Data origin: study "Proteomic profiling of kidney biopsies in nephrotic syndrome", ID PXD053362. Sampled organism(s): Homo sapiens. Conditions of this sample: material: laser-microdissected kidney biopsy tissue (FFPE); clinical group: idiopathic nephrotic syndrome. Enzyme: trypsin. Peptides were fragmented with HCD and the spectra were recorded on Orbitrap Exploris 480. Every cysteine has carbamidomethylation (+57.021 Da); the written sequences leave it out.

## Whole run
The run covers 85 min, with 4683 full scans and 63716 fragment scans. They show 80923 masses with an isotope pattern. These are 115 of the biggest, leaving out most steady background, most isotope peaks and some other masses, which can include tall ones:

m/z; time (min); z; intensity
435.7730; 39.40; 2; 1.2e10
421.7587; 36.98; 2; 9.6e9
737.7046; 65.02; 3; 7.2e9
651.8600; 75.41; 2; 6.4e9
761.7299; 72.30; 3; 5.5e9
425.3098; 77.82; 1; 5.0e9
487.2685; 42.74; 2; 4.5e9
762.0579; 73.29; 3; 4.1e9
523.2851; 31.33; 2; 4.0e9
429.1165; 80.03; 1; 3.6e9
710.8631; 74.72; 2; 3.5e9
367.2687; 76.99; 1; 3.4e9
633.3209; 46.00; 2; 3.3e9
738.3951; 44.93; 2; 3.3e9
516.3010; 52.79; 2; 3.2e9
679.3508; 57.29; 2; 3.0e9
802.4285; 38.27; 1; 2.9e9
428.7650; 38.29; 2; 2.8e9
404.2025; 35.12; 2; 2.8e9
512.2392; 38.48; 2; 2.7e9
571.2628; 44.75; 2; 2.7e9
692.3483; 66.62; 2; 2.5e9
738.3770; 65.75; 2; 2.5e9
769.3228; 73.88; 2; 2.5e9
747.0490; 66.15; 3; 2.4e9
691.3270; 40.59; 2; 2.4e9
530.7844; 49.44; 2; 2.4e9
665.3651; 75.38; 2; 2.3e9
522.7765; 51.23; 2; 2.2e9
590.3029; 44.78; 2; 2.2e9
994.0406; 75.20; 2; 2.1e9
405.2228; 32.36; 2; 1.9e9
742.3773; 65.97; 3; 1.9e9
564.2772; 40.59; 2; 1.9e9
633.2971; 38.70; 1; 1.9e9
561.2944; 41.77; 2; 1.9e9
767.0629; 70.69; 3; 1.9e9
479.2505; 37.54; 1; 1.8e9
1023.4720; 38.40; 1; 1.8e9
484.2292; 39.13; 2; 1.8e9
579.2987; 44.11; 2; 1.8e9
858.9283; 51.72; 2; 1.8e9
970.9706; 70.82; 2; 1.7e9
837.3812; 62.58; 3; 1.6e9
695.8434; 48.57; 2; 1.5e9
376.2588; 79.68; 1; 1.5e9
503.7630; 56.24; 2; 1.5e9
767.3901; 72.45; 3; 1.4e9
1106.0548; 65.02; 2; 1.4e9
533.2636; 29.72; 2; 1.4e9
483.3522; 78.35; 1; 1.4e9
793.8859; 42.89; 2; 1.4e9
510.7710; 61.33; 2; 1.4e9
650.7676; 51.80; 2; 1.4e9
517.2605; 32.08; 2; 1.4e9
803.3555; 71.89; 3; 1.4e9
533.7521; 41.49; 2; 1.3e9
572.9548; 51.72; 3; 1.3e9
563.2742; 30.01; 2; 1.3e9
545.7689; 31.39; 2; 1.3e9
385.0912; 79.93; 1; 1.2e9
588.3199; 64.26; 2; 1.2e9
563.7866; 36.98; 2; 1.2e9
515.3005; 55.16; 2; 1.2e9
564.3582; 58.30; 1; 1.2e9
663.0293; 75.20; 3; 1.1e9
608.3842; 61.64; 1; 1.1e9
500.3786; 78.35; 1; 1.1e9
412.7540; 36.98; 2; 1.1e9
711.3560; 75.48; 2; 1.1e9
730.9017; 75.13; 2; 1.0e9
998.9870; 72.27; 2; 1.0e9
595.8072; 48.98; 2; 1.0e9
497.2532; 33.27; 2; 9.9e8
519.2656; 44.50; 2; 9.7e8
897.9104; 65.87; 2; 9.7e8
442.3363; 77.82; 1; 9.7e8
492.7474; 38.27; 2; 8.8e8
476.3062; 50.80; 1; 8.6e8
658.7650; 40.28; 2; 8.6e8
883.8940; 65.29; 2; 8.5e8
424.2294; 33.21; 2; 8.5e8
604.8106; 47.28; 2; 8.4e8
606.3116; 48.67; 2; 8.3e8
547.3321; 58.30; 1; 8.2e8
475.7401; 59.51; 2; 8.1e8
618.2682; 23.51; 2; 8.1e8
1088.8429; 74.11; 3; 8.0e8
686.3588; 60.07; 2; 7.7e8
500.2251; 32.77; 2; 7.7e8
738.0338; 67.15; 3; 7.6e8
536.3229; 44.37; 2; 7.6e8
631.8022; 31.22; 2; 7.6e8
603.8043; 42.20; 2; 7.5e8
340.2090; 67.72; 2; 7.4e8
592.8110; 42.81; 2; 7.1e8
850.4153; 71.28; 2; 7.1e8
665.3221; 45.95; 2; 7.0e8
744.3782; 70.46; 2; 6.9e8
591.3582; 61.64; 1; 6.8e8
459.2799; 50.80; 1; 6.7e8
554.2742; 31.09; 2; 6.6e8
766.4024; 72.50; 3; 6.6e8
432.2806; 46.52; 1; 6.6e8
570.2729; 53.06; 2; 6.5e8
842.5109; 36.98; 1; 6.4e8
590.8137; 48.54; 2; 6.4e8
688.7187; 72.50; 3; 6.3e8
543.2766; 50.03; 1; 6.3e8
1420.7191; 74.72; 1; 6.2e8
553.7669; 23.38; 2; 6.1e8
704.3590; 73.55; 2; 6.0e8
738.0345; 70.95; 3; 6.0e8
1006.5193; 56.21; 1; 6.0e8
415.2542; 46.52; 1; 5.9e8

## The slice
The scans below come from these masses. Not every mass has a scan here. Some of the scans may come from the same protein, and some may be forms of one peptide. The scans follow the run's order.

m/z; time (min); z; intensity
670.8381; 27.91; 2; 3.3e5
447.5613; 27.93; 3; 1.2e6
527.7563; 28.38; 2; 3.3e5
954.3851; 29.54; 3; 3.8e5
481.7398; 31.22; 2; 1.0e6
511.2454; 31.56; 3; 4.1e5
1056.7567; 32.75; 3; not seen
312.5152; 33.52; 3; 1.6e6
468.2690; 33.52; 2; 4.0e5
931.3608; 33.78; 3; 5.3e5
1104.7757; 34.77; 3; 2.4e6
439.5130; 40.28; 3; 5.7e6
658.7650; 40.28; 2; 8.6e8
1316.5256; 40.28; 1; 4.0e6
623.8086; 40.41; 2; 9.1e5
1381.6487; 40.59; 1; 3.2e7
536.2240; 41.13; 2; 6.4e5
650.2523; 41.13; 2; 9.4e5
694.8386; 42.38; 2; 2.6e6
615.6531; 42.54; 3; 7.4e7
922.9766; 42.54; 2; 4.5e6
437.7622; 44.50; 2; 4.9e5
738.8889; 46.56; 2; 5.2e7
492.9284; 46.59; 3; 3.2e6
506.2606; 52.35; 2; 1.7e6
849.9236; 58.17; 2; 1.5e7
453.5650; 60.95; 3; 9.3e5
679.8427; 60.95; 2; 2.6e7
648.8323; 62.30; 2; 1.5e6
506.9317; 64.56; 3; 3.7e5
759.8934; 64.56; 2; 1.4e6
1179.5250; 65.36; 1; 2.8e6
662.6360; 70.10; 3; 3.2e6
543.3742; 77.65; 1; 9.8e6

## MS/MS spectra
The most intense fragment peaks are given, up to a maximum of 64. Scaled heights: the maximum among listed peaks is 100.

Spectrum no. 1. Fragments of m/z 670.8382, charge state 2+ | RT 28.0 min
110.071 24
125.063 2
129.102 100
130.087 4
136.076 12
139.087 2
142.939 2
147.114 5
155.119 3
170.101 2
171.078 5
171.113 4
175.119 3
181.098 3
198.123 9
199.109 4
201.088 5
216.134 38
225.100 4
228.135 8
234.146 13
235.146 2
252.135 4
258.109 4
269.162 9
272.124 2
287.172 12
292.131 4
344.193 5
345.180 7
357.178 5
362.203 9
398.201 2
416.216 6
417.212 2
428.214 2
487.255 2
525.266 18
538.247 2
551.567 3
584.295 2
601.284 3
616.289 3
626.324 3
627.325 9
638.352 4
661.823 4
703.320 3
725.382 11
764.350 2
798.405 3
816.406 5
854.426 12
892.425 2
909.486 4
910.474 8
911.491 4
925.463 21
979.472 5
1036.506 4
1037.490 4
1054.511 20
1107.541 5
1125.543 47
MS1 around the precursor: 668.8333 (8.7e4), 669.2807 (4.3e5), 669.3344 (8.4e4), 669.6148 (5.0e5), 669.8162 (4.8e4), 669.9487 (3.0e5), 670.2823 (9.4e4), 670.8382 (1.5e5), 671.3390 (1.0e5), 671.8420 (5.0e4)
Best hit: SKAEAESLYQSK (very high)
Source protein: Keratin, type II cytoskeletal 1 (KRT1, P04264) (or a close relative), a common contaminant
Annotation:
129.102 y(1)-H2O
1125.543 y(10)
216.134 b(2)
925.463 y(8)
1054.511 y(9)
525.266 y(4)
234.146 y(2)
287.172 b(3)
854.426 y(7)
136.076 imm(Y)
725.382 y(6)
198.123 b(2)-H2O
362.203 y(3)
269.162 b(3)-H2O
627.325 y(11)++
345.180 y(3)-NH3
416.216 b(4)
201.088 int(AE)
1107.541 b(10)
979.472 b(9)
344.193 y(3)-H2O
816.406 b(8)
147.114 y(1)
199.109 b(2)-NH3
292.131 int(YQ)
130.087 y(1)-NH3
638.352 y(5)
661.823 parent-H2O++
1037.490 y(9)-NH3
1036.506 y(9)-H2O
703.320 b(7)
616.289 b(6)
798.405 b(8)-H2O
272.124 int(AEA)
398.201 b(4)-H2O
487.255 b(5)

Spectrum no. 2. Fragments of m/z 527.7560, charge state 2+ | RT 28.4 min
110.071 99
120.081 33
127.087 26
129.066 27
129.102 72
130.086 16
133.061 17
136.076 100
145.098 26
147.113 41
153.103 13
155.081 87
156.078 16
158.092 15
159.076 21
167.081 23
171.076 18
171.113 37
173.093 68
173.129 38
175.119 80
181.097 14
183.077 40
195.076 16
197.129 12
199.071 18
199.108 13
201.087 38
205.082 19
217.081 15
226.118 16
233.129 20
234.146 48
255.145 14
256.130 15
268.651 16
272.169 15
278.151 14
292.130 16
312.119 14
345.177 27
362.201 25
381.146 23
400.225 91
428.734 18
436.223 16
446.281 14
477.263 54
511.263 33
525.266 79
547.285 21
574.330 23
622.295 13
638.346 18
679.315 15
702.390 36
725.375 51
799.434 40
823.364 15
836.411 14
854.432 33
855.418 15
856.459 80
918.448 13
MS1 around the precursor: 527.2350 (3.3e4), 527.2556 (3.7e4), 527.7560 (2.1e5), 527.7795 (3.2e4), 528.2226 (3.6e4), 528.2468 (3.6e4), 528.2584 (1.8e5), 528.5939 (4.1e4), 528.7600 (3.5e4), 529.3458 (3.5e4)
Against scan 1, the neutral mass is about 286.16 Da lighter. Shared peaks include scan 1's y(1), y(2), y(3), y(4), y(5), y(6) and y(7). Shifted by that mass: scan 1's b(5) to 201.087 (b(2) here).
Best hit: EAESLYQSK (very high)
Source protein: Keratin, type II cytoskeletal 1 (KRT1, P04264) (or a close relative), a common contaminant
Annotation:
136.076 imm(Y)
525.266 y(4)
129.102 y(1)-H2O
173.093 a(2)
725.375 y(6)
234.146 y(2)
147.113 y(1)
183.077 b(2)-H2O
201.087 b(2)
854.432 y(7)
345.177 y(3)-NH3
362.201 y(3)
638.346 y(5)
130.086 y(1)-NH3
836.411 y(7)-H2O
312.119 b(3)-H2O

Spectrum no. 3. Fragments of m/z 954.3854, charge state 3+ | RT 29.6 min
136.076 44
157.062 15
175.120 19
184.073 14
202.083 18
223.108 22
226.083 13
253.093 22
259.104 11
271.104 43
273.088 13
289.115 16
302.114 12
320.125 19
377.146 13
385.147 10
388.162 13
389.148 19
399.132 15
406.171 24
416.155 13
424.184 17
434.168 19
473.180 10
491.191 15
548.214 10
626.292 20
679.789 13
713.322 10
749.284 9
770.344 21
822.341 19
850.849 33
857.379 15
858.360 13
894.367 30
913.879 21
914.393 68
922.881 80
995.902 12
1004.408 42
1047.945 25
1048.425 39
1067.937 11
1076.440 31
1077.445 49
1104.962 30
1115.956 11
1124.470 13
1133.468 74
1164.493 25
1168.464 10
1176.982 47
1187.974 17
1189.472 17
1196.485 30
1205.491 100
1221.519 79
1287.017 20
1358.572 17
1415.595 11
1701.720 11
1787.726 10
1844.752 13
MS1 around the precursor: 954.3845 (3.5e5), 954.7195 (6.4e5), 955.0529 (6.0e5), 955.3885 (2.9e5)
Best hit: GGSSYGSGGGSYGSGGGGGGHGSYGSGSSSGGYR (very high)
Source protein: Keratin, type II cytoskeletal 1 (KRT1, P04264) (or a close relative), a common contaminant
Annotation:
1205.491 y(29)++
922.881 y(22)++
1221.519 y(13)
1133.468 y(27)++
914.393 y(10)
1077.445 y(11)
1176.982 y(28)++
136.076 imm(Y)
271.104 b(4)-H2O
1004.408 y(23)++
850.849 y(20)++
1076.440 y(25)++
1104.962 y(26)++
894.367 y(21)++
1196.485 y(29)-H2O++
1164.493 y(12)
1047.945 y(24)++
913.879 y(22)-H2O++
770.344 y(8)
1287.017 y(30)++
626.292 y(6)
822.341 y(19)++
175.120 y(1)
434.168 b(5)-H2O
202.083 b(3)
1358.572 y(14)
289.115 b(4)
491.191 b(6)-H2O
857.379 y(9)
184.073 b(3)-H2O
679.789 y(14)++
1124.470 y(27)-H2O++
1844.752 y(22)
995.902 y(23)-NH3++
1415.595 y(15)
1067.937 y(25)-NH3++
259.104 int(GSGG)
1787.726 y(21)
713.322 y(7)
1168.464 y(28)-NH3++
749.284 b(10)-H2O

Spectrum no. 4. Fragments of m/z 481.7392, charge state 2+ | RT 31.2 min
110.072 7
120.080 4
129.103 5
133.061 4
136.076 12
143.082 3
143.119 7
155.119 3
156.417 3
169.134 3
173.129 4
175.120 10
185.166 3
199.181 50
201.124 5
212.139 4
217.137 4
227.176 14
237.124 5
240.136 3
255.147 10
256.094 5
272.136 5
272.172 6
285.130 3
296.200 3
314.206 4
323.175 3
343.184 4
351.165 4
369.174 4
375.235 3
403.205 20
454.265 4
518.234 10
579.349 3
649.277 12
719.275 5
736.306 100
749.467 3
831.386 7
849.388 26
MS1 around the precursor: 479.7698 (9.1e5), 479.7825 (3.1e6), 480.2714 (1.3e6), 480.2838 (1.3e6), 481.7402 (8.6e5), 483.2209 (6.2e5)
Best hit: ILSMDNNR (very high)
Source protein: Keratin, type II cytoskeletal 1 (KRT1, P04264) (or a close relative), a common contaminant
Annotation:
736.306 y(6)
199.181 a(2)
849.388 y(7)
403.205 y(3)
227.176 b(2)
649.277 y(5)
175.120 y(1)
518.234 y(4)
831.386 y(7)-H2O
272.136 y(2)-NH3
201.124 int(LS)
719.275 y(6)-NH3
314.206 b(3)
173.129 int(LS-CO)
296.200 b(3)-H2O

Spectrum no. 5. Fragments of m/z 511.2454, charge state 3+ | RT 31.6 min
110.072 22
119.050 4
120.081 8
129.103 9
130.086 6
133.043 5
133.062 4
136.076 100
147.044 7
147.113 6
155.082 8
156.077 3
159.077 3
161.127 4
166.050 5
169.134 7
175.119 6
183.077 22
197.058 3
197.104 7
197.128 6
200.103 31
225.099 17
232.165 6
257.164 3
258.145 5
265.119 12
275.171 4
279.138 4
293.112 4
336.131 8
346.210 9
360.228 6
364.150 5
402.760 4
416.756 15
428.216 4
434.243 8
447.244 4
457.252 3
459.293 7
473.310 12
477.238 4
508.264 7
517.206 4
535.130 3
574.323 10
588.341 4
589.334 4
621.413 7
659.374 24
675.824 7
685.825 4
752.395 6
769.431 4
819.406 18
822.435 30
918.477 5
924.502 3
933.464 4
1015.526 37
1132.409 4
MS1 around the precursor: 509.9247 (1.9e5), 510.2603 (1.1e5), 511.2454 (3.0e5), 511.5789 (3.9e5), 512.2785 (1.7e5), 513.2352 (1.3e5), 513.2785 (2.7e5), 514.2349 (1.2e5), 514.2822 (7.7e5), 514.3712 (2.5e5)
Best hit: no confident match

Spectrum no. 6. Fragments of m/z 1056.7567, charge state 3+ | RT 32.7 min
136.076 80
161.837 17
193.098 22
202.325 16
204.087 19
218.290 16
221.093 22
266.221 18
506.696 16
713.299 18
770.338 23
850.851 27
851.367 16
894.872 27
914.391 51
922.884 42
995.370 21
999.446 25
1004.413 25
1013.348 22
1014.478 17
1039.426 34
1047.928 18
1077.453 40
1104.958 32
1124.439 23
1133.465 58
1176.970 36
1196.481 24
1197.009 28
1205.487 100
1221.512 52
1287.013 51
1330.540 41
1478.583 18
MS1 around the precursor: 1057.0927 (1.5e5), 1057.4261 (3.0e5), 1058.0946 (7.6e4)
Compared with scan 3, this peptide measures about 307.11 Da heavier. The peaks in common include scan 3's y(22)++, y(23)++, y(24)++, y(26)++, y(27)++, y(28)++, y(29)++ and y(30)++.
Best hit: YGSGGSSYGSGGGSYGSGGGGGGHGSYGSGSSSGGYR (high)
Source protein: Keratin, type II cytoskeletal 1 (KRT1, P04264) (or a close relative), a common contaminant
Annotation:
1205.487 y(29)++
136.076 imm(Y)
1133.465 y(27)++
1221.512 y(13)
914.391 y(10)
1287.013 y(30)++
922.884 y(22)++
1330.540 y(31)++
1077.453 y(11)
1176.970 y(28)++
1039.426 y(24)-NH3++
1104.958 y(26)++
850.851 y(20)++
1004.413 y(23)++
1196.481 y(29)-H2O++
770.338 y(8)
1124.439 y(27)-H2O++
221.093 b(2)
193.098 a(2)
1047.928 y(24)++

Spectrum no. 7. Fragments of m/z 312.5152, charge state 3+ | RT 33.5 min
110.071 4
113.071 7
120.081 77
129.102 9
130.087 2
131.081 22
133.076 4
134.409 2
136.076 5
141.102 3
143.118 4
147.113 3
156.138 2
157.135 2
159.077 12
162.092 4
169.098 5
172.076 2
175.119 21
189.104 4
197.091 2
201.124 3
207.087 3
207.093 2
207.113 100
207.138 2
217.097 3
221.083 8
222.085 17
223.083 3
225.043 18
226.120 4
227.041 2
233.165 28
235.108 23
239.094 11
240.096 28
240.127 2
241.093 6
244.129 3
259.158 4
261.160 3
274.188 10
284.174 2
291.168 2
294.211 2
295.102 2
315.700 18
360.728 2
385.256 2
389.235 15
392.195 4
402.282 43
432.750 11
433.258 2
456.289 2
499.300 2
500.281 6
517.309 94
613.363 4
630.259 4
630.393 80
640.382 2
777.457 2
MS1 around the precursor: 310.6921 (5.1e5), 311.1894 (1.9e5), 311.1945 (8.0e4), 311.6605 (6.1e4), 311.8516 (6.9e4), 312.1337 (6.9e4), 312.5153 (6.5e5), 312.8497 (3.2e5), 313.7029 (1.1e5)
Best hit: ASFIDKVR (very high)
Source protein: Keratin, type II cytoskeletal 1 (KRT1, P04264) (or a close relative), a common contaminant
Annotation:
207.113 int(SF-CO)
517.309 y(4)
630.393 y(5)
120.081 imm(F)
402.282 y(3)
233.165 int(FI-CO)
235.108 int(SF)
131.081 a(2)
175.119 y(1)
315.700 y(5)++
389.235 y(6)++
159.077 b(2)
432.750 y(7)++
274.188 y(2)
500.281 y(4)-NH3
259.158 y(4)++
613.363 y(5)-NH3
244.129 int(DK)
261.160 int(FI)
217.097 int(SF-H2O)
777.457 y(6)
499.300 y(4)-H2O
385.256 y(3)-NH3

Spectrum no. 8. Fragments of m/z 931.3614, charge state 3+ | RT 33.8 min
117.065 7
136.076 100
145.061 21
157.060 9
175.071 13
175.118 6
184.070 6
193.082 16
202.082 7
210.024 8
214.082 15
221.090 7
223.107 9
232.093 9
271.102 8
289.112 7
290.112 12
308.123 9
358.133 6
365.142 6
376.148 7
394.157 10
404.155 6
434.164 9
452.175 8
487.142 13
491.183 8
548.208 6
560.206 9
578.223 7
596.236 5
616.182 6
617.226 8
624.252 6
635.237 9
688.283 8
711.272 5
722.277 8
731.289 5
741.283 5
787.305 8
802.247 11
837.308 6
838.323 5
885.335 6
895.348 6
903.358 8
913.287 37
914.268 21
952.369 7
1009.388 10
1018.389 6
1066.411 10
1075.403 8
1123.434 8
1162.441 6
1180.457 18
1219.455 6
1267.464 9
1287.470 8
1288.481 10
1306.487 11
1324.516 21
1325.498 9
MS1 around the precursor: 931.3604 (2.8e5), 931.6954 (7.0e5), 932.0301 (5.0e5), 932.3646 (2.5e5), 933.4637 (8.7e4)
Best hit: GSYGSGGSSYGSGGGSYGSGGGGGGHGSYGSGSS (high)
Source protein: Keratin, type II cytoskeletal 1 (KRT1, P04264) (or a close relative), a common contaminant
Annotation:
136.076 imm(Y)
145.061 b(2)
1324.516 y(17)
1180.457 y(15)
193.082 y(2)
175.071 y(2)-H2O
290.112 b(3)-H2O
1306.487 y(17)-H2O
1009.388 y(12)
1066.411 y(13)
394.157 y(5)
1288.481 b(16)-H2O iso1
434.164 b(5)-H2O
232.093 y(3)-H2O
635.237 b(8)-H2O
308.123 b(3)
1123.434 y(14)
1287.470 b(16)-H2O
452.175 b(5)
722.277 b(9)-H2O
903.358 b(10)
491.183 b(6)-H2O
117.065 a(2)
202.082 int(GSG)
289.112 int(SGGS)
221.090 int(YG)
376.148 y(5)-H2O
952.369 y(11)
365.142 b(4)
1162.441 y(15)-H2O
885.335 b(10)-H2O
1219.455 b(30)-H2O++
184.070 int(GSG-H2O)
548.208 b(7)-H2O
895.348 y(10)
838.323 y(9)

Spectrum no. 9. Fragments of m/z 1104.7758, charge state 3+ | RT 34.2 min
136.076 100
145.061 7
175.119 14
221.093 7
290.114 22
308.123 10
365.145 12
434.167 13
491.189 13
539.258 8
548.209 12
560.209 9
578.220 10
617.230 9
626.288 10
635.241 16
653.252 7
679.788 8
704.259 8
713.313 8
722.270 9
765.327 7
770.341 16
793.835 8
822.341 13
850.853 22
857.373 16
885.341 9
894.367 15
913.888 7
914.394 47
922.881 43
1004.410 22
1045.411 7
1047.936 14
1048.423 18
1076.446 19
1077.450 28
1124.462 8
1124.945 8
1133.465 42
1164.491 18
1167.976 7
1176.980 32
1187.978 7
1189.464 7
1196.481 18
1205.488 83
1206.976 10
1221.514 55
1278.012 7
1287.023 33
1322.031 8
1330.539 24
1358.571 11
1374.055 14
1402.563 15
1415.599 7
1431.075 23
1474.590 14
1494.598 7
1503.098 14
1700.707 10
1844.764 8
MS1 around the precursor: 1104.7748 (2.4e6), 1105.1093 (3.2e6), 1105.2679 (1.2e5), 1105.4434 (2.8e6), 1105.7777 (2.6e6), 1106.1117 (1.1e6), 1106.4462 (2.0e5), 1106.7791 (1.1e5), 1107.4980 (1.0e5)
Relative to scan 6, this peptide measures about 144.06 Da heavier. Recurring here: that scan's y(22)++, y(23)++, y(24)++, y(27)++, y(28)++, y(29)++, y(30)++ and y(31)++. Shifted by that mass: that scan's b(2) to 365.145 (b(4) here).
Best hit: GSYGSGGSSYGSGGGSYGSGGGGGGHGSYGSGSSSGGYR (very high)
Source protein: Keratin, type II cytoskeletal 1 (KRT1, P04264) (or a close relative), a common contaminant
Annotation:
136.076 imm(Y)
1205.488 y(29)++
1221.514 y(13)
914.394 y(10)
922.881 y(22)++
1133.465 y(27)++
1287.023 y(30)++
1176.980 y(28)++
1077.450 y(11)
1330.539 y(31)++
850.853 y(20)++
1004.410 y(23)++
290.114 b(3)-H2O
1076.446 y(25)++
1196.481 y(29)-H2O++
1164.491 y(12)
770.341 y(8)
635.241 b(8)-H2O
857.373 y(9)
1402.563 y(33)++
894.367 y(21)++
1374.055 y(32)++
1503.098 y(36)++
175.119 y(1)
1047.936 y(24)++
1474.590 y(35)++
434.167 b(5)-H2O
491.189 b(6)-H2O
822.341 y(19)++
548.209 b(7)-H2O
365.145 b(4)
1358.571 y(14)
308.123 b(3)
626.288 y(6)
1700.707 y(20)
722.270 b(9)-H2O
885.341 b(10)-H2O
539.258 y(5)
1124.462 y(27)-H2O++
793.835 y(18)++
679.788 y(14)++
1322.031 y(31)-NH3++
713.313 y(7)
1124.945 y(27)-NH3++
1844.764 y(22)
145.061 b(2)
1167.976 y(28)-H2O++
1278.012 y(30)-H2O++
765.327 y(17)++
1494.598 y(36)-NH3++
913.888 y(22)-H2O++
1415.599 y(15)
221.093 int(YG)
653.252 b(8)

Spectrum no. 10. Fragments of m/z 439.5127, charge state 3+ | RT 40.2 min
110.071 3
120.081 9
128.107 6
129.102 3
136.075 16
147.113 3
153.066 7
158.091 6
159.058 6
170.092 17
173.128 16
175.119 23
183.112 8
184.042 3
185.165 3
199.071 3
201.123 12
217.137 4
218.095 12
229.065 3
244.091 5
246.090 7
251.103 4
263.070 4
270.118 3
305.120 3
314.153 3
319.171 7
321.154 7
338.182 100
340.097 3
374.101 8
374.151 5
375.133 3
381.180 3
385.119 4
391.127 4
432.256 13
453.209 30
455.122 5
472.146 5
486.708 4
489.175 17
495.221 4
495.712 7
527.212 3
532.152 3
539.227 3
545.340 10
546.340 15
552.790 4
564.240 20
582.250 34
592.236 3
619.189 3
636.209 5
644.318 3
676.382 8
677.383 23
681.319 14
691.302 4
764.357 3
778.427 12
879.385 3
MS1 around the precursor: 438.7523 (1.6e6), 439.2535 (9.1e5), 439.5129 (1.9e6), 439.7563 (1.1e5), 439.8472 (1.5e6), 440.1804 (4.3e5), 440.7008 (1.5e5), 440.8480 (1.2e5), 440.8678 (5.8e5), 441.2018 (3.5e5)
Best hit: NMQDM[+15.9949]VEDYR (very high)
Source protein: Keratin, type II cytoskeletal 1 (KRT1, P04264) (or a close relative), a common contaminant
Annotation:
338.182 y(2)
582.250 y(4)
453.209 y(3)
175.119 y(1)
564.240 y(4)-H2O
489.175 b(4)
136.075 imm(Y)
681.319 y(5)
218.095 a(2)
246.090 b(2)
321.154 y(2)-NH3
158.091 y(1)-NH3
244.091 int(QD)
636.209 b(5)
472.146 b(4)-NH3
374.151 b(3)
391.127 int(QDM[+15.9949])
263.070 int(DM[+15.9949])
229.065 b(2)-NH3
879.385 y(7)-CH4SO
527.212 y(8)-H2O++
619.189 b(5)-NH3
375.133 int(MQD)
764.357 y(6)-CH4SO

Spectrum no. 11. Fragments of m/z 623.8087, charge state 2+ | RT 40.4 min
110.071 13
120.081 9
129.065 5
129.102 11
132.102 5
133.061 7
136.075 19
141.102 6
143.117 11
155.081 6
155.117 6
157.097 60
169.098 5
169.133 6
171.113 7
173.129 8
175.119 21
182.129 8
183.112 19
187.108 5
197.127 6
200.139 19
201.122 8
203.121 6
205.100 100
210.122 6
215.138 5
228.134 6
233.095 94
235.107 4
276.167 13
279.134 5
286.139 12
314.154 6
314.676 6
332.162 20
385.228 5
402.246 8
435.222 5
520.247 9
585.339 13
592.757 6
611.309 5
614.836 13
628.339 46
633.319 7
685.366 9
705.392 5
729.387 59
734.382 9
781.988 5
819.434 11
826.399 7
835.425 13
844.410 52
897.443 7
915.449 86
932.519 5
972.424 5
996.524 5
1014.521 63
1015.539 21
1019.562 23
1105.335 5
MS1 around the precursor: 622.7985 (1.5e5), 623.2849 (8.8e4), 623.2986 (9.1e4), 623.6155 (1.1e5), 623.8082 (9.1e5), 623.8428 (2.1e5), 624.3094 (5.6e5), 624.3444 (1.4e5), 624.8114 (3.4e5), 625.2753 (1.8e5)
Best hit: TMVADTPENLR (very high)
Source protein: LIM and SH3 domain protein 1 (LASP1, Q14847)
Annotation:
205.100 a(2)
233.095 b(2)
915.449 y(8)
1014.521 y(9)
729.387 y(6)
844.410 y(7)
628.339 y(5)
175.119 y(1)
332.162 b(3)
200.139 int(NL-CO)
286.139 int(VAD)
143.117 int(VA-CO)
402.246 y(3)
171.113 int(VA)
826.399 y(7)-H2O
897.443 y(8)-H2O
314.676 y(5)++
314.154 b(3)-H2O
228.134 int(NL)
611.309 y(5)-NH3

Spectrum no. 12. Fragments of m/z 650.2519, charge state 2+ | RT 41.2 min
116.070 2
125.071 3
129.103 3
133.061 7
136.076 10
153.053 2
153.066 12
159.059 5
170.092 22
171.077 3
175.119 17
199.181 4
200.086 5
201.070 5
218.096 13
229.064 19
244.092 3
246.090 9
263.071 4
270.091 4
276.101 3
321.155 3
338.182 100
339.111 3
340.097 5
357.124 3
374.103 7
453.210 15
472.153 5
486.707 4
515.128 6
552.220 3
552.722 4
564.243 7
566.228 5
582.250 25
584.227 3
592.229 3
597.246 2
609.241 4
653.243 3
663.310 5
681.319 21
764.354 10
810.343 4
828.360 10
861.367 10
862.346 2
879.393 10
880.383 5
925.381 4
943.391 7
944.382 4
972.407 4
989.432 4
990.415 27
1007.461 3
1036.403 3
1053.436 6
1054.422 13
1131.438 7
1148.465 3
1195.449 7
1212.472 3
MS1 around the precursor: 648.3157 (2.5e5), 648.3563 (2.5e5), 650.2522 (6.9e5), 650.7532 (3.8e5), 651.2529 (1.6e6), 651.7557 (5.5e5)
Compared with scan 10, this peptide measures about 17.03 Da lighter. Recurring here: scan 10's b(2), y(1), y(2), y(3), y(4) and y(5). Shifted by that mass: that scan's b(3) to 357.124, b(4) to 472.153.
Best hit: NMQ[-17.0265]DM[+15.9949]VEDYR (low); alternatively N[-17.0265]MQDM[+15.9949]VEDYR (very low)
Source protein: Keratin, type II cytoskeletal 1 (KRT1, P04264) (or a close relative), a common contaminant, if the peptide is right
Annotation under the best match:
338.182 y(2)
990.415 y(8)-CH4SO
582.250 y(4)
681.319 y(5)
229.064 b(2)-NH3
175.119 y(1)
453.210 y(3)
1054.422 y(8)
218.096 a(2)
879.393 y(7)-CH4SO
136.076 imm(Y)
764.354 y(6)-CH4SO
828.360 y(6)
246.090 b(2)
564.243 y(4)-H2O
943.391 y(7)
374.103 int(Q[-17.0265]DM[+15.9949])
340.097 b(3)-NH3
472.153 b(4)
663.310 y(5)-H2O
925.381 y(7)-H2O
810.343 y(6)-H2O
263.071 int(DM[+15.9949])
321.155 y(2)-NH3
584.227 y(9)-H2O++
1036.403 y(8)-H2O
339.111 b(3)-H2O
357.124 b(3)

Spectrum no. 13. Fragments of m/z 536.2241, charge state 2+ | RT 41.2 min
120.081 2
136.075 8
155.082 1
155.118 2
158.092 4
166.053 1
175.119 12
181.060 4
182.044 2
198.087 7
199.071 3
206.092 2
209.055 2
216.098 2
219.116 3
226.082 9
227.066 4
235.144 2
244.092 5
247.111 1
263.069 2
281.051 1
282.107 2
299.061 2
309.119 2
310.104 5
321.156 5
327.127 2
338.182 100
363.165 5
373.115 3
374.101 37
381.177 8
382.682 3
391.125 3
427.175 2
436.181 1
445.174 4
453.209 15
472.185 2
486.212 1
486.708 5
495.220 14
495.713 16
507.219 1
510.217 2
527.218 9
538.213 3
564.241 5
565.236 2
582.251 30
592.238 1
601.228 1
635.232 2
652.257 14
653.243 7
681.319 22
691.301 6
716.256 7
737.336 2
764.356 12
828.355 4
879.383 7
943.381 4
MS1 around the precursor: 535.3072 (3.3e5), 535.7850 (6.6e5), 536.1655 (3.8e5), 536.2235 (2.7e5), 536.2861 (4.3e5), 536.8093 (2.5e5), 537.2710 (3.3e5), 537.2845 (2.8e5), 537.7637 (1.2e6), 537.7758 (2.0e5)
Relative to scan 10, the neutral mass is about 245.08 Da lighter. Shared peaks include scan 10's y(1), y(2), y(3), y(4) and y(5). Moved by the same mass: that scan's b(4) to 244.092 (b(2) here), b(5) to 391.125 (b(3) here).
Best hit: QDM[+15.9949]VEDYR (very high)
Source protein: Keratin, type II cytoskeletal 1 (KRT1, P04264) (or a close relative), a common contaminant
Annotation:
338.182 y(2)
374.101 b(3)-NH3
582.251 y(4)
681.319 y(5)
453.209 y(3)
175.119 y(1)
764.356 y(6)-CH4SO
226.082 b(2)-H2O
527.218 parent-H2O++
136.075 imm(Y)
879.383 y(7)-CH4SO
716.256 b(6)-H2O
321.156 y(2)-NH3
244.092 b(2)
564.241 y(4)-H2O
828.355 y(6)
943.381 y(7)
227.066 b(2)-NH3
158.092 y(1)-NH3
391.125 b(3)
373.115 b(3)-H2O
219.116 int(M[+15.9949]V-CO)
216.098 a(2)
263.069 int(DM[+15.9949])
327.127 b(3)-CH4SO
472.185 b(4)-H2O
601.228 b(5)-H2O
436.181 y(3)-NH3
247.111 int(M[+15.9949]V)

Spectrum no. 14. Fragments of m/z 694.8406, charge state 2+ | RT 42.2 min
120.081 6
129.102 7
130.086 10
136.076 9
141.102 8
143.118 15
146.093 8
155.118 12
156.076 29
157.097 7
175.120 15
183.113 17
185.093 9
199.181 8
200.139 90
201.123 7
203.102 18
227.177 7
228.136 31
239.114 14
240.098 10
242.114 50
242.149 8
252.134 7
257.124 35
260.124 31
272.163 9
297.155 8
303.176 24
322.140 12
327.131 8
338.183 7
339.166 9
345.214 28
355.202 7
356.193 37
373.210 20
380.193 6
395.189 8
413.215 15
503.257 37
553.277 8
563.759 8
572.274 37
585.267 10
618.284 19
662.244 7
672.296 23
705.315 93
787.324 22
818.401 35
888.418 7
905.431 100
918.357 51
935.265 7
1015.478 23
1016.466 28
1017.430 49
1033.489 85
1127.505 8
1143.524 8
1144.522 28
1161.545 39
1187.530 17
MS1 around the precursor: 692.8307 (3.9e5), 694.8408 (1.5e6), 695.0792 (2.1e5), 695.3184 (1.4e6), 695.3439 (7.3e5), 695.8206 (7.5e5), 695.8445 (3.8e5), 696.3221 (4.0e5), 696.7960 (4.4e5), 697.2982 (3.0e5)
Best hit: NLQQSISDAEQR (very high)
Source protein: Keratin, type II cytoskeletal 1 (KRT1, P04264) (or a close relative), a common contaminant
Annotation:
905.431 y(8)
705.315 y(6)
200.139 a(2)
1033.489 y(9)
1161.545 y(10)
503.257 y(4)
356.193 b(3)
572.274 y(10)-H2O++
818.401 y(7)
257.124 int(QQ)
228.136 b(2)
1144.522 y(10)-NH3
1016.466 y(9)-NH3
303.176 y(2)
1015.478 y(9)-H2O
618.284 y(5)
183.113 int(SI-H2O)
175.120 y(1)
339.166 b(3)-NH3
242.149 int(LQ)
553.277 b(5)-H2O
201.123 int(SI)
338.183 b(3)-H2O

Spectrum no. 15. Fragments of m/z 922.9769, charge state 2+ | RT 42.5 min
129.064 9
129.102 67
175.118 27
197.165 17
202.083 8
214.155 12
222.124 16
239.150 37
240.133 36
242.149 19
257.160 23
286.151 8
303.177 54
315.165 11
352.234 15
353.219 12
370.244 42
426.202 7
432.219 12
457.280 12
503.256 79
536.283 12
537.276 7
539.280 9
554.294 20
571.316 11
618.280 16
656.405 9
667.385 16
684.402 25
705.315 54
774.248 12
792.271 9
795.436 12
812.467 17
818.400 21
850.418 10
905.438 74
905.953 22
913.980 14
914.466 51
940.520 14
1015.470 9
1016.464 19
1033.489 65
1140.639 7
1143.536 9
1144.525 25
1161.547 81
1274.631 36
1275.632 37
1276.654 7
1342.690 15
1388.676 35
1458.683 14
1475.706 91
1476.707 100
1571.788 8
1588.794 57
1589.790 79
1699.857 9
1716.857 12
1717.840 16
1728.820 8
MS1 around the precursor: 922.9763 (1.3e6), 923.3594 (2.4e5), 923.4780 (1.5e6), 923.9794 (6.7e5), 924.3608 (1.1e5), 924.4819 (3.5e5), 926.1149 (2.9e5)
Compared with scan 14, this peptide measures about 456.27 Da heavier. Recurring here: scan 14's y(2), y(4), y(5), y(6), y(7), y(8), y(9) and y(10). Moved by the same mass: scan 14's b(2) to 684.402 (b(6) here), b(3) to 812.467 (b(7) here).
Best hit: KQISNLQQSISDAEQR (very high)
Source protein: Keratin, type II cytoskeletal 1 (KRT1, P04264) (or a close relative), a common contaminant
Annotation:
1476.707 y(13) iso1
1475.706 y(13)
1161.547 y(10)
1589.790 y(14) iso1
503.256 y(4)
905.438 y(8)
1033.489 y(9)
1588.794 y(14)
303.177 y(2)
705.315 y(6)
914.466 parent-NH3++
370.244 b(3)
1275.632 y(11) iso1
239.150 b(2)-H2O
1274.631 y(11)
240.133 b(2)-NH3
1388.676 y(12)
175.118 y(1)
684.402 b(6)
1144.525 y(10)-NH3
257.160 b(2)
818.400 y(7)
554.294 b(5)-NH3
1016.464 y(9)-NH3
242.149 int(QI)
812.467 b(7)
618.280 y(5)
352.234 b(3)-H2O
1342.690 b(12)
940.520 b(8)
1458.683 y(13)-NH3
432.219 y(3)
353.219 b(3)-NH3
457.280 b(4)
214.155 int(QI-CO)
1716.857 y(15)
795.436 b(7)-NH3
571.316 b(5)
315.165 int(ISN)
850.418 y(15)-NH3++
656.405 a(6)
1015.470 y(9)-H2O
1143.536 y(10)-H2O
202.083 int(SN)
286.151 y(2)-NH3
1140.639 b(10)

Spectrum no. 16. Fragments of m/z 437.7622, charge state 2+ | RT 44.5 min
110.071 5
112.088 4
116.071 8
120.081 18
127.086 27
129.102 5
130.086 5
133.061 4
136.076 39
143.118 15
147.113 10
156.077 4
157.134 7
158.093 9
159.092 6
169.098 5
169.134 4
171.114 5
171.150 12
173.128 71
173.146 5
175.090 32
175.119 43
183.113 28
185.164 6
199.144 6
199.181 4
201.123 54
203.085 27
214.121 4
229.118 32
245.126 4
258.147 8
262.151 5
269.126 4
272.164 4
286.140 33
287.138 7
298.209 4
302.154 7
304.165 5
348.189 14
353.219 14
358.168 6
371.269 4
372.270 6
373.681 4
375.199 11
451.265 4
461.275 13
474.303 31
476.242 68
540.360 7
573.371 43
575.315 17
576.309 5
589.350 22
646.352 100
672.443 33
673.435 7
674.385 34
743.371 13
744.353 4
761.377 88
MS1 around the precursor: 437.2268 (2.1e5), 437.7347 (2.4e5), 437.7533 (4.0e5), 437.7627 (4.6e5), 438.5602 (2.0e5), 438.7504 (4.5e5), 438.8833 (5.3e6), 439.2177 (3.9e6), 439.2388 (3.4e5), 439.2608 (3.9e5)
Best hit: AMVVVLSR (very high)
Source protein: Very long-chain specific acyl-CoA dehydrogenase, mitochondrial (ACADVL, P49748)
Annotation:
175.119 y(1)
573.371 y(5)
672.443 y(6)
175.090 a(2)
474.303 y(4)
203.085 b(2)
158.093 y(1)-NH3
302.154 b(3)
262.151 y(2)
245.126 y(2)-NH3
112.088 imm(R-NH3)

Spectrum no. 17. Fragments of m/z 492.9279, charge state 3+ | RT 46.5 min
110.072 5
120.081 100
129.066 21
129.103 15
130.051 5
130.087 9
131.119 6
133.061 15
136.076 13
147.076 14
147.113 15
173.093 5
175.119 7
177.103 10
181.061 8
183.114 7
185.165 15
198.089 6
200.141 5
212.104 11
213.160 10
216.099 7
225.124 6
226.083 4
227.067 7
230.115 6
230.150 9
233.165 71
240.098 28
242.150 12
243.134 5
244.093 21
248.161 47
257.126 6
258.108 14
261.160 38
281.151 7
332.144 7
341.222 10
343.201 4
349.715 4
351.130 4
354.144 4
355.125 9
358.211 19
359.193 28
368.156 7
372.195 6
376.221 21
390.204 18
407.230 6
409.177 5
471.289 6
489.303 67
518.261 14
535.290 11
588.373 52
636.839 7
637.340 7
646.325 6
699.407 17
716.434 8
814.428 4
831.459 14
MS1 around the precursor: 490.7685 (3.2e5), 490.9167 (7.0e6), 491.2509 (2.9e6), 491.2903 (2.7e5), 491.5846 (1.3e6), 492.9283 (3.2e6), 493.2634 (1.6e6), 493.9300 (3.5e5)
Best hit: FLEQQN[+0.9840]QVLQTK (high); alternatively FLEQQNQ[+0.9840]VLQTK (very low)
Source protein: Keratin, type II cytoskeletal 1 (KRT1, P04264) (or a close relative), a common contaminant
Annotation under the best match:
120.081 imm(F)
233.165 a(2)
489.303 y(4)
588.373 y(5)
248.161 y(2)
261.160 b(2)
359.193 y(3)-NH3
240.098 int(EQ-H2O)
376.221 y(3)
244.093 int(QN[+0.9840])
358.211 y(3)-H2O
390.204 b(3)
699.407 y(6)-NH3
185.165 int(VL-CO)
147.113 y(1)
129.103 y(1)-H2O
258.108 int(EQ)
518.261 b(4)
831.459 y(7)
242.150 int(LQ)
212.104 int(QT-H2O)
535.290 y(9)-H2O++
213.160 int(VL)
230.150 y(2)-H2O
130.087 y(1)-NH3
716.434 y(6)
216.099 int(QN[+0.9840]-CO)
407.230 y(7)-H2O++
471.289 y(4)-H2O
372.195 b(3)-H2O
225.124 int(LE-H2O)
257.126 int(QQ)
646.325 b(5)
230.115 int(QT)
243.134 int(LE)
814.428 y(7)-NH3
343.201 int(LQT)
349.715 y(6)-H2O++

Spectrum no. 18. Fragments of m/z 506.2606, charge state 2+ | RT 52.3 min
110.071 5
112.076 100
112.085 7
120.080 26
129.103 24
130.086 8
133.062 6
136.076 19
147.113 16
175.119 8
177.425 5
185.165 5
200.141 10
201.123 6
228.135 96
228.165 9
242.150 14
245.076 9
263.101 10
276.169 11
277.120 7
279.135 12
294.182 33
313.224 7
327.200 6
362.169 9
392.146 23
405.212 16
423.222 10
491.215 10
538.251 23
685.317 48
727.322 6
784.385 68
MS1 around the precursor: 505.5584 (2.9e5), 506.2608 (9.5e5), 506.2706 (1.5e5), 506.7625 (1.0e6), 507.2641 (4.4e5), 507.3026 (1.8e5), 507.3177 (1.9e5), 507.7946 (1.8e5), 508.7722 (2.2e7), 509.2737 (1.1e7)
Best hit: LNVFDFEK (high); alternatively LNVFDEFK (very low)
Source protein: Spermatogenesis-associated protein 7 (SPATA7, Q9P0W8)
Annotation under the best match:
228.135 b(2)
784.385 y(6)
685.317 y(5)
120.080 imm(F)
129.103 y(1)-H2O
392.146 int(DFE)
538.251 y(4)
147.113 y(1)
405.212 y(3)-H2O
263.101 int(FD)
423.222 y(3)
200.141 a(2)
362.169 int(VFD)
130.086 y(1)-NH3
277.120 int(FE)
327.200 b(3)

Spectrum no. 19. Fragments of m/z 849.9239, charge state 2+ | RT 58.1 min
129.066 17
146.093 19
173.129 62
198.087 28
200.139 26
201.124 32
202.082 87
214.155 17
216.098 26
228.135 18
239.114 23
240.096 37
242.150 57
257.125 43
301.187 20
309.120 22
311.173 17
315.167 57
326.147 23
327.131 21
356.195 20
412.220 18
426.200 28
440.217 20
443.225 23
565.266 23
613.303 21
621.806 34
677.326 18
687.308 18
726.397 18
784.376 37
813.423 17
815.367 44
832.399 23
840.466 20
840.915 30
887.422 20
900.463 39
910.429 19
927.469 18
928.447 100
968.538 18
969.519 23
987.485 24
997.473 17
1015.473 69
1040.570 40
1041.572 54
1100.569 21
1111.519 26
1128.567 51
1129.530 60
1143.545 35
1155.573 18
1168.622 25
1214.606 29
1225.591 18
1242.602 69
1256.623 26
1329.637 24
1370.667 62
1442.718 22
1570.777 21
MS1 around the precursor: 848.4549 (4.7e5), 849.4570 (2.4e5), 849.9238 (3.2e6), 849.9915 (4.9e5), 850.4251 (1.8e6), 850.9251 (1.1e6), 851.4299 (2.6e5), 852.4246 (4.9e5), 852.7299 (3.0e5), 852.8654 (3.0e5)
Best hit: QISNLQQSISD[-18.0106]AEQR (low); alternatively QISNLQQSISDAE[-18.0106]QR (very low); alternatively QISNLQQSIS[-18.0106]DAEQR (very low)
Source protein: Keratin, type II cytoskeletal 1 (KRT1, P04264) (or a close relative), a common contaminant
Annotation under the best match:
1015.473 y(9)
1370.667 y(12)
242.150 b(2)
315.167 int(ISN)
1143.545 y(10)
840.915 parent-H2O++
426.200 b(4)-NH3
1256.623 y(11)
443.225 b(4)
1570.777 y(14)
301.187 a(3)
887.422 y(8)
356.195 int(NLQ)
687.308 y(6)
677.326 y(12)-NH3++
311.173 b(3)-H2O
997.473 y(9)-H2O
214.155 a(2)

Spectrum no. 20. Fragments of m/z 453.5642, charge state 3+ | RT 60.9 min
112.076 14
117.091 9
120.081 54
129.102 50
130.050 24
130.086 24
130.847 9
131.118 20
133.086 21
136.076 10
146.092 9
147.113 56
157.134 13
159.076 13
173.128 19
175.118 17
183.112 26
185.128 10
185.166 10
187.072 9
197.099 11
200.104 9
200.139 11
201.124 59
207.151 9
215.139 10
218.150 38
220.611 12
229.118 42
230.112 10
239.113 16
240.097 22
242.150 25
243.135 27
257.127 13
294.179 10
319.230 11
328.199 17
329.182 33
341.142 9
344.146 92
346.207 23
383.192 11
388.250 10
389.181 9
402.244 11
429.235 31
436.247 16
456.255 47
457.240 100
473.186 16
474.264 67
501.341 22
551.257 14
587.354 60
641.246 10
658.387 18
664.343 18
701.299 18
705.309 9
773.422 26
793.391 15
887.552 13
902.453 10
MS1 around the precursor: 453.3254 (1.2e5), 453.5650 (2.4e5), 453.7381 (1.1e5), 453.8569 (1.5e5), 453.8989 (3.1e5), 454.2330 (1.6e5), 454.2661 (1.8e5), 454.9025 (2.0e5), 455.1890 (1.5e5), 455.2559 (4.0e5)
Best hit: LN[+0.9840]DLEDALQQAK (very high)
Source protein: Keratin, type II cytoskeletal 1 (KRT1, P04264) (or a close relative), a common contaminant
Annotation:
457.240 y(4)-NH3
344.146 b(3)
474.264 y(4)
587.354 y(5)
201.124 a(2)
147.113 y(1)
129.102 y(1)-H2O
456.255 y(4)-H2O
229.118 b(2)
218.150 y(2)
329.182 y(3)-NH3
243.135 int(LE)
773.422 y(7)
242.150 int(LQ)
130.086 y(1)-NH3
346.207 y(3)
701.299 b(6)
658.387 y(6)
328.199 y(3)-H2O
473.186 int(N[+0.9840]DLE)
159.076 int(DA-CO)
157.134 int(AL-CO)
257.127 int(QQ)
200.139 y(2)-H2O
902.453 y(8)
185.128 int(AL)
294.179 y(5)++
215.139 int(LE-CO)
187.072 int(DA)
200.104 int(QA)

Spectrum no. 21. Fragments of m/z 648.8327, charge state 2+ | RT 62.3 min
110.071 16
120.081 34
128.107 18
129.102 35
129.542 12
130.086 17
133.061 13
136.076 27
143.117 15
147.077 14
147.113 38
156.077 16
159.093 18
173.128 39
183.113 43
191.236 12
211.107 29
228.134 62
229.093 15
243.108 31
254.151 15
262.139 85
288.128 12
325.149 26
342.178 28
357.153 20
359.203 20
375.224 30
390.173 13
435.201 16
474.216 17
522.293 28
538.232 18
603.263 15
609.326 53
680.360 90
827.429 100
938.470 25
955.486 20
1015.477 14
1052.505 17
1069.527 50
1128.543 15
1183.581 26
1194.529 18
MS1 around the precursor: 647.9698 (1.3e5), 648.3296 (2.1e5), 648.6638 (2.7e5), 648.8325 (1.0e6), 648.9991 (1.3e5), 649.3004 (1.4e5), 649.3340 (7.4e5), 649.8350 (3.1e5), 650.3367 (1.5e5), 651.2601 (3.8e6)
Best hit: LNNQFASFIDK (very high)
Source protein: Keratin, type II cytoskeletal 1 (KRT1, P04264) (or a close relative), a common contaminant
Annotation:
827.429 y(7)
680.360 y(6)
262.139 y(2)
228.134 b(2)
609.326 y(5)
1069.527 y(9)
147.113 y(1)
129.102 y(1)-H2O
120.081 imm(F)
243.108 int(NQ)
375.224 y(3)
211.107 b(2)-NH3
522.293 y(4)
342.178 b(3)
1183.581 y(10)
325.149 b(3)-NH3
938.470 y(8)-NH3
955.486 y(8)
357.153 int(NNQ)
1052.505 y(9)-NH3
130.086 y(1)-NH3
229.093 int(NN)

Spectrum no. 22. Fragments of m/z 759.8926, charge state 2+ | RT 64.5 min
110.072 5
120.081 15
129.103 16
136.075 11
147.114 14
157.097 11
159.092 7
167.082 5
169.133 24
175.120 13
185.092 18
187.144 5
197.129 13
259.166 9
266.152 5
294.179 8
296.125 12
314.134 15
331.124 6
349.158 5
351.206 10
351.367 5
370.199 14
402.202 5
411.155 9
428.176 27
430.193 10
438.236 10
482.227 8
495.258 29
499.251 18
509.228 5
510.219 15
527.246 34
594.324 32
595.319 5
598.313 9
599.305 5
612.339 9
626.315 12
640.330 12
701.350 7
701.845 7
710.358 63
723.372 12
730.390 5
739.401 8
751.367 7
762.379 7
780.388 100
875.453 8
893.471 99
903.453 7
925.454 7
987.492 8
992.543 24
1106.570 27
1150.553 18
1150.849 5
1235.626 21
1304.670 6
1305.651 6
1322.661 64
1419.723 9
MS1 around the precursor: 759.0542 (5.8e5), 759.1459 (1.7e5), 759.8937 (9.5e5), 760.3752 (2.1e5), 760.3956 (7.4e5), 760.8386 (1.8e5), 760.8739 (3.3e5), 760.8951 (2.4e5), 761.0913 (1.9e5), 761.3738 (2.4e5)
Best hit: VPSENVLGEVGSGFK (very high)
Source protein: Very long-chain specific acyl-CoA dehydrogenase, mitochondrial (ACADVL, P49748)
Annotation:
780.388 y(8)
893.471 y(9)
1322.661 y(13)
710.358 y(14)++
527.246 b(5)
594.324 y(6)
495.258 y(5)
428.176 int(PSEN)
169.133 a(2)
992.543 y(10)
1235.626 y(12)
499.251 a(5)
185.092 int(PS)
129.103 y(1)-H2O
120.081 imm(F)
510.219 b(5)-NH3
314.134 int(PSE)
147.114 y(1)
197.129 b(2)
723.372 y(7)
640.330 int(PSENVL)
626.315 b(6)
296.125 int(PSE-H2O)
157.097 int(VG)
351.206 y(3)
430.193 int(SENV)
438.236 y(4)
1419.723 y(14)
739.401 b(7)
875.453 y(9)-H2O
294.179 y(2)
762.379 y(8)-H2O
701.845 y(14)-NH3++
925.454 b(9)
701.350 y(14)-H2O++
331.124 int(SEN)
1305.651 y(13)-NH3
266.152 b(3)-H2O
509.228 b(5)-H2O
167.082 int(PS-H2O)

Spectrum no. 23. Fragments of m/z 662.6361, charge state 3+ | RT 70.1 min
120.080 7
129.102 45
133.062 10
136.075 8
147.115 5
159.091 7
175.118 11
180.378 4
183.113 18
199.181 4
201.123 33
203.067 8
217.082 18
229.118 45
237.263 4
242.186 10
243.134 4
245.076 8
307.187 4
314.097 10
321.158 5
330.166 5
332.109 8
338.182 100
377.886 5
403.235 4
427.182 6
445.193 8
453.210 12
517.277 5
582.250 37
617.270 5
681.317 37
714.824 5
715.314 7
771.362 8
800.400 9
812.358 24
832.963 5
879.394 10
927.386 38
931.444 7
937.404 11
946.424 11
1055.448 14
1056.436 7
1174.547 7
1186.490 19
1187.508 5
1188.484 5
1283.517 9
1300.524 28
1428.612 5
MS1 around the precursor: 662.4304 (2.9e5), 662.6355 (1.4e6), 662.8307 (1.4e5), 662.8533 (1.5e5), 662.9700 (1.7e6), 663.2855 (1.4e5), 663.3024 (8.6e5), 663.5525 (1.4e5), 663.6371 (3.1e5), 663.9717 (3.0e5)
Relative to scan 10, this peptide measures about 669.37 Da heavier. The peaks in common include scan 10's y(1), y(2), y(3), y(4) and y(5).
Best hit: LDSELKNMQDMVEDYR (very high)
Source protein: Keratin, type II cytoskeletal 1 (KRT1, P04264) (or a close relative), a common contaminant
Annotation:
338.182 y(2)
229.118 b(2)
927.386 y(7)
582.250 y(4)
681.317 y(5)
201.123 a(2)
1300.524 y(10)
812.358 y(6)
1186.490 y(9)
217.082 int(SE)
1055.448 y(8)
453.210 y(3)
175.118 y(1)
242.186 int(LK)
314.097 int(DSE-H2O)
879.394 y(14)++
1283.517 y(10)-NH3
800.400 b(7)
445.193 b(4)
332.109 int(DSE)
136.075 imm(Y)
771.362 y(12)++
203.067 int(DS)
245.076 int(ED)
931.444 b(8)
1174.547 b(10)
427.182 b(4)-H2O
321.158 y(2)-NH3
330.166 int(SEL)
714.824 y(11)++
1428.612 y(11)
243.134 int(EL)

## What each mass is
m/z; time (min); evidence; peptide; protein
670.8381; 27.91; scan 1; SKAEAESLYQSK; KRT1 (or a close relative), a contaminant
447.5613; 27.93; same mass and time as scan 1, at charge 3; SKAEAESLYQSK; KRT1 (or a close relative), a contaminant
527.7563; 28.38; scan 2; EAESLYQSK; KRT1 (or a close relative), a contaminant
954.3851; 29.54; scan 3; GGSSYGSGGGSYGSGGGGGGHGSYGSGSSSGGYR; KRT1 (or a close relative), a contaminant
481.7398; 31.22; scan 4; ILSMDNNR; KRT1 (or a close relative), a contaminant
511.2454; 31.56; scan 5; not assigned; -
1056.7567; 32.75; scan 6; YGSGGSSYGSGGGSYGSGGGGGGHGSYGSGSSSGGYR; KRT1 (or a close relative), a contaminant
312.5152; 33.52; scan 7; ASFIDKVR; KRT1 (or a close relative), a contaminant
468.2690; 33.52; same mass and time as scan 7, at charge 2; ASFIDKVR; KRT1 (or a close relative), a contaminant
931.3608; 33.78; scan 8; GSYGSGGSSYGSGGGSYGSGGGGGGHGSYGSGSS; KRT1 (or a close relative), a contaminant
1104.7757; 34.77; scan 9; GSYGSGGSSYGSGGGSYGSGGGGGGHGSYGSGSSSGGYR; KRT1 (or a close relative), a contaminant
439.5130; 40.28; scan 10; NMQDM[+15.9949]VEDYR; KRT1 (or a close relative), a contaminant
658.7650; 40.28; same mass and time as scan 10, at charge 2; NMQDM[+15.9949]VEDYR; KRT1 (or a close relative), a contaminant
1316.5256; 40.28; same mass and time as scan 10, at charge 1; NMQDM[+15.9949]VEDYR; KRT1 (or a close relative), a contaminant
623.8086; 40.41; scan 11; TMVADTPENLR; LASP1
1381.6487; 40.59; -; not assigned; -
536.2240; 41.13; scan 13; QDM[+15.9949]VEDYR; KRT1 (or a close relative), a contaminant
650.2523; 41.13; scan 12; NMQ[-17.0265]DM[+15.9949]VEDYR (uncertain); KRT1 (or a close relative), a contaminant, if the peptide is right
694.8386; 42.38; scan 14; NLQQSISDAEQR; KRT1 (or a close relative), a contaminant
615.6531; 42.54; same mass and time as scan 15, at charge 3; KQISNLQQSISDAEQR; KRT1 (or a close relative), a contaminant
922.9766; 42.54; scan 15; KQISNLQQSISDAEQR; KRT1 (or a close relative), a contaminant
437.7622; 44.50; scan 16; AMVVVLSR; ACADVL
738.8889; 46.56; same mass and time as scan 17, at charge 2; FLEQQN[+0.9840]QVLQTK (site uncertain); KRT1 (or a close relative), a contaminant
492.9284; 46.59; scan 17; FLEQQN[+0.9840]QVLQTK (site uncertain); KRT1 (or a close relative), a contaminant
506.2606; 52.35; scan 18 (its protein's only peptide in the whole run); LNVFDFEK; SPATA7 (rests on one peptide)
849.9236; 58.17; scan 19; QISNLQQSISD[-18.0106]AEQR (site uncertain); KRT1 (or a close relative), a contaminant
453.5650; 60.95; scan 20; LN[+0.9840]DLEDALQQAK; KRT1 (or a close relative), a contaminant
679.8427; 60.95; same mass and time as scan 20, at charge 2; LN[+0.9840]DLEDALQQAK; KRT1 (or a close relative), a contaminant
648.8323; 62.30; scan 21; LNNQFASFIDK; KRT1 (or a close relative), a contaminant
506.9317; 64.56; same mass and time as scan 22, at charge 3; VPSENVLGEVGSGFK; ACADVL
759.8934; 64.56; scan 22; VPSENVLGEVGSGFK; ACADVL
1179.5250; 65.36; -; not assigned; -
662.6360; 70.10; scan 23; LDSELKNMQDMVEDYR; KRT1 (or a close relative), a contaminant
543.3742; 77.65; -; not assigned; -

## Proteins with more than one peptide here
- Scans 1, 2, 3, 4, 6, 7, 8, 9, 10, 13, 14, 15, 17, 19, 20, 21 and 23: 17 peptides of Keratin, type II cytoskeletal 1 (KRT1, P04264), a common contaminant. These scans cover residues 187-211, 252-267, 336-343, 365-376, 417-432, 444-455 and 550-588 of its 644 residues. 4 of the peptides could also come from a close relative. Scan 12 may belong here too.
- Scans 16 and 22: 2 peptides of Very long-chain specific acyl-CoA dehydrogenase, mitochondrial (ACADVL, P49748). These scans cover residues 317-331 and 577-584 of its 655 residues.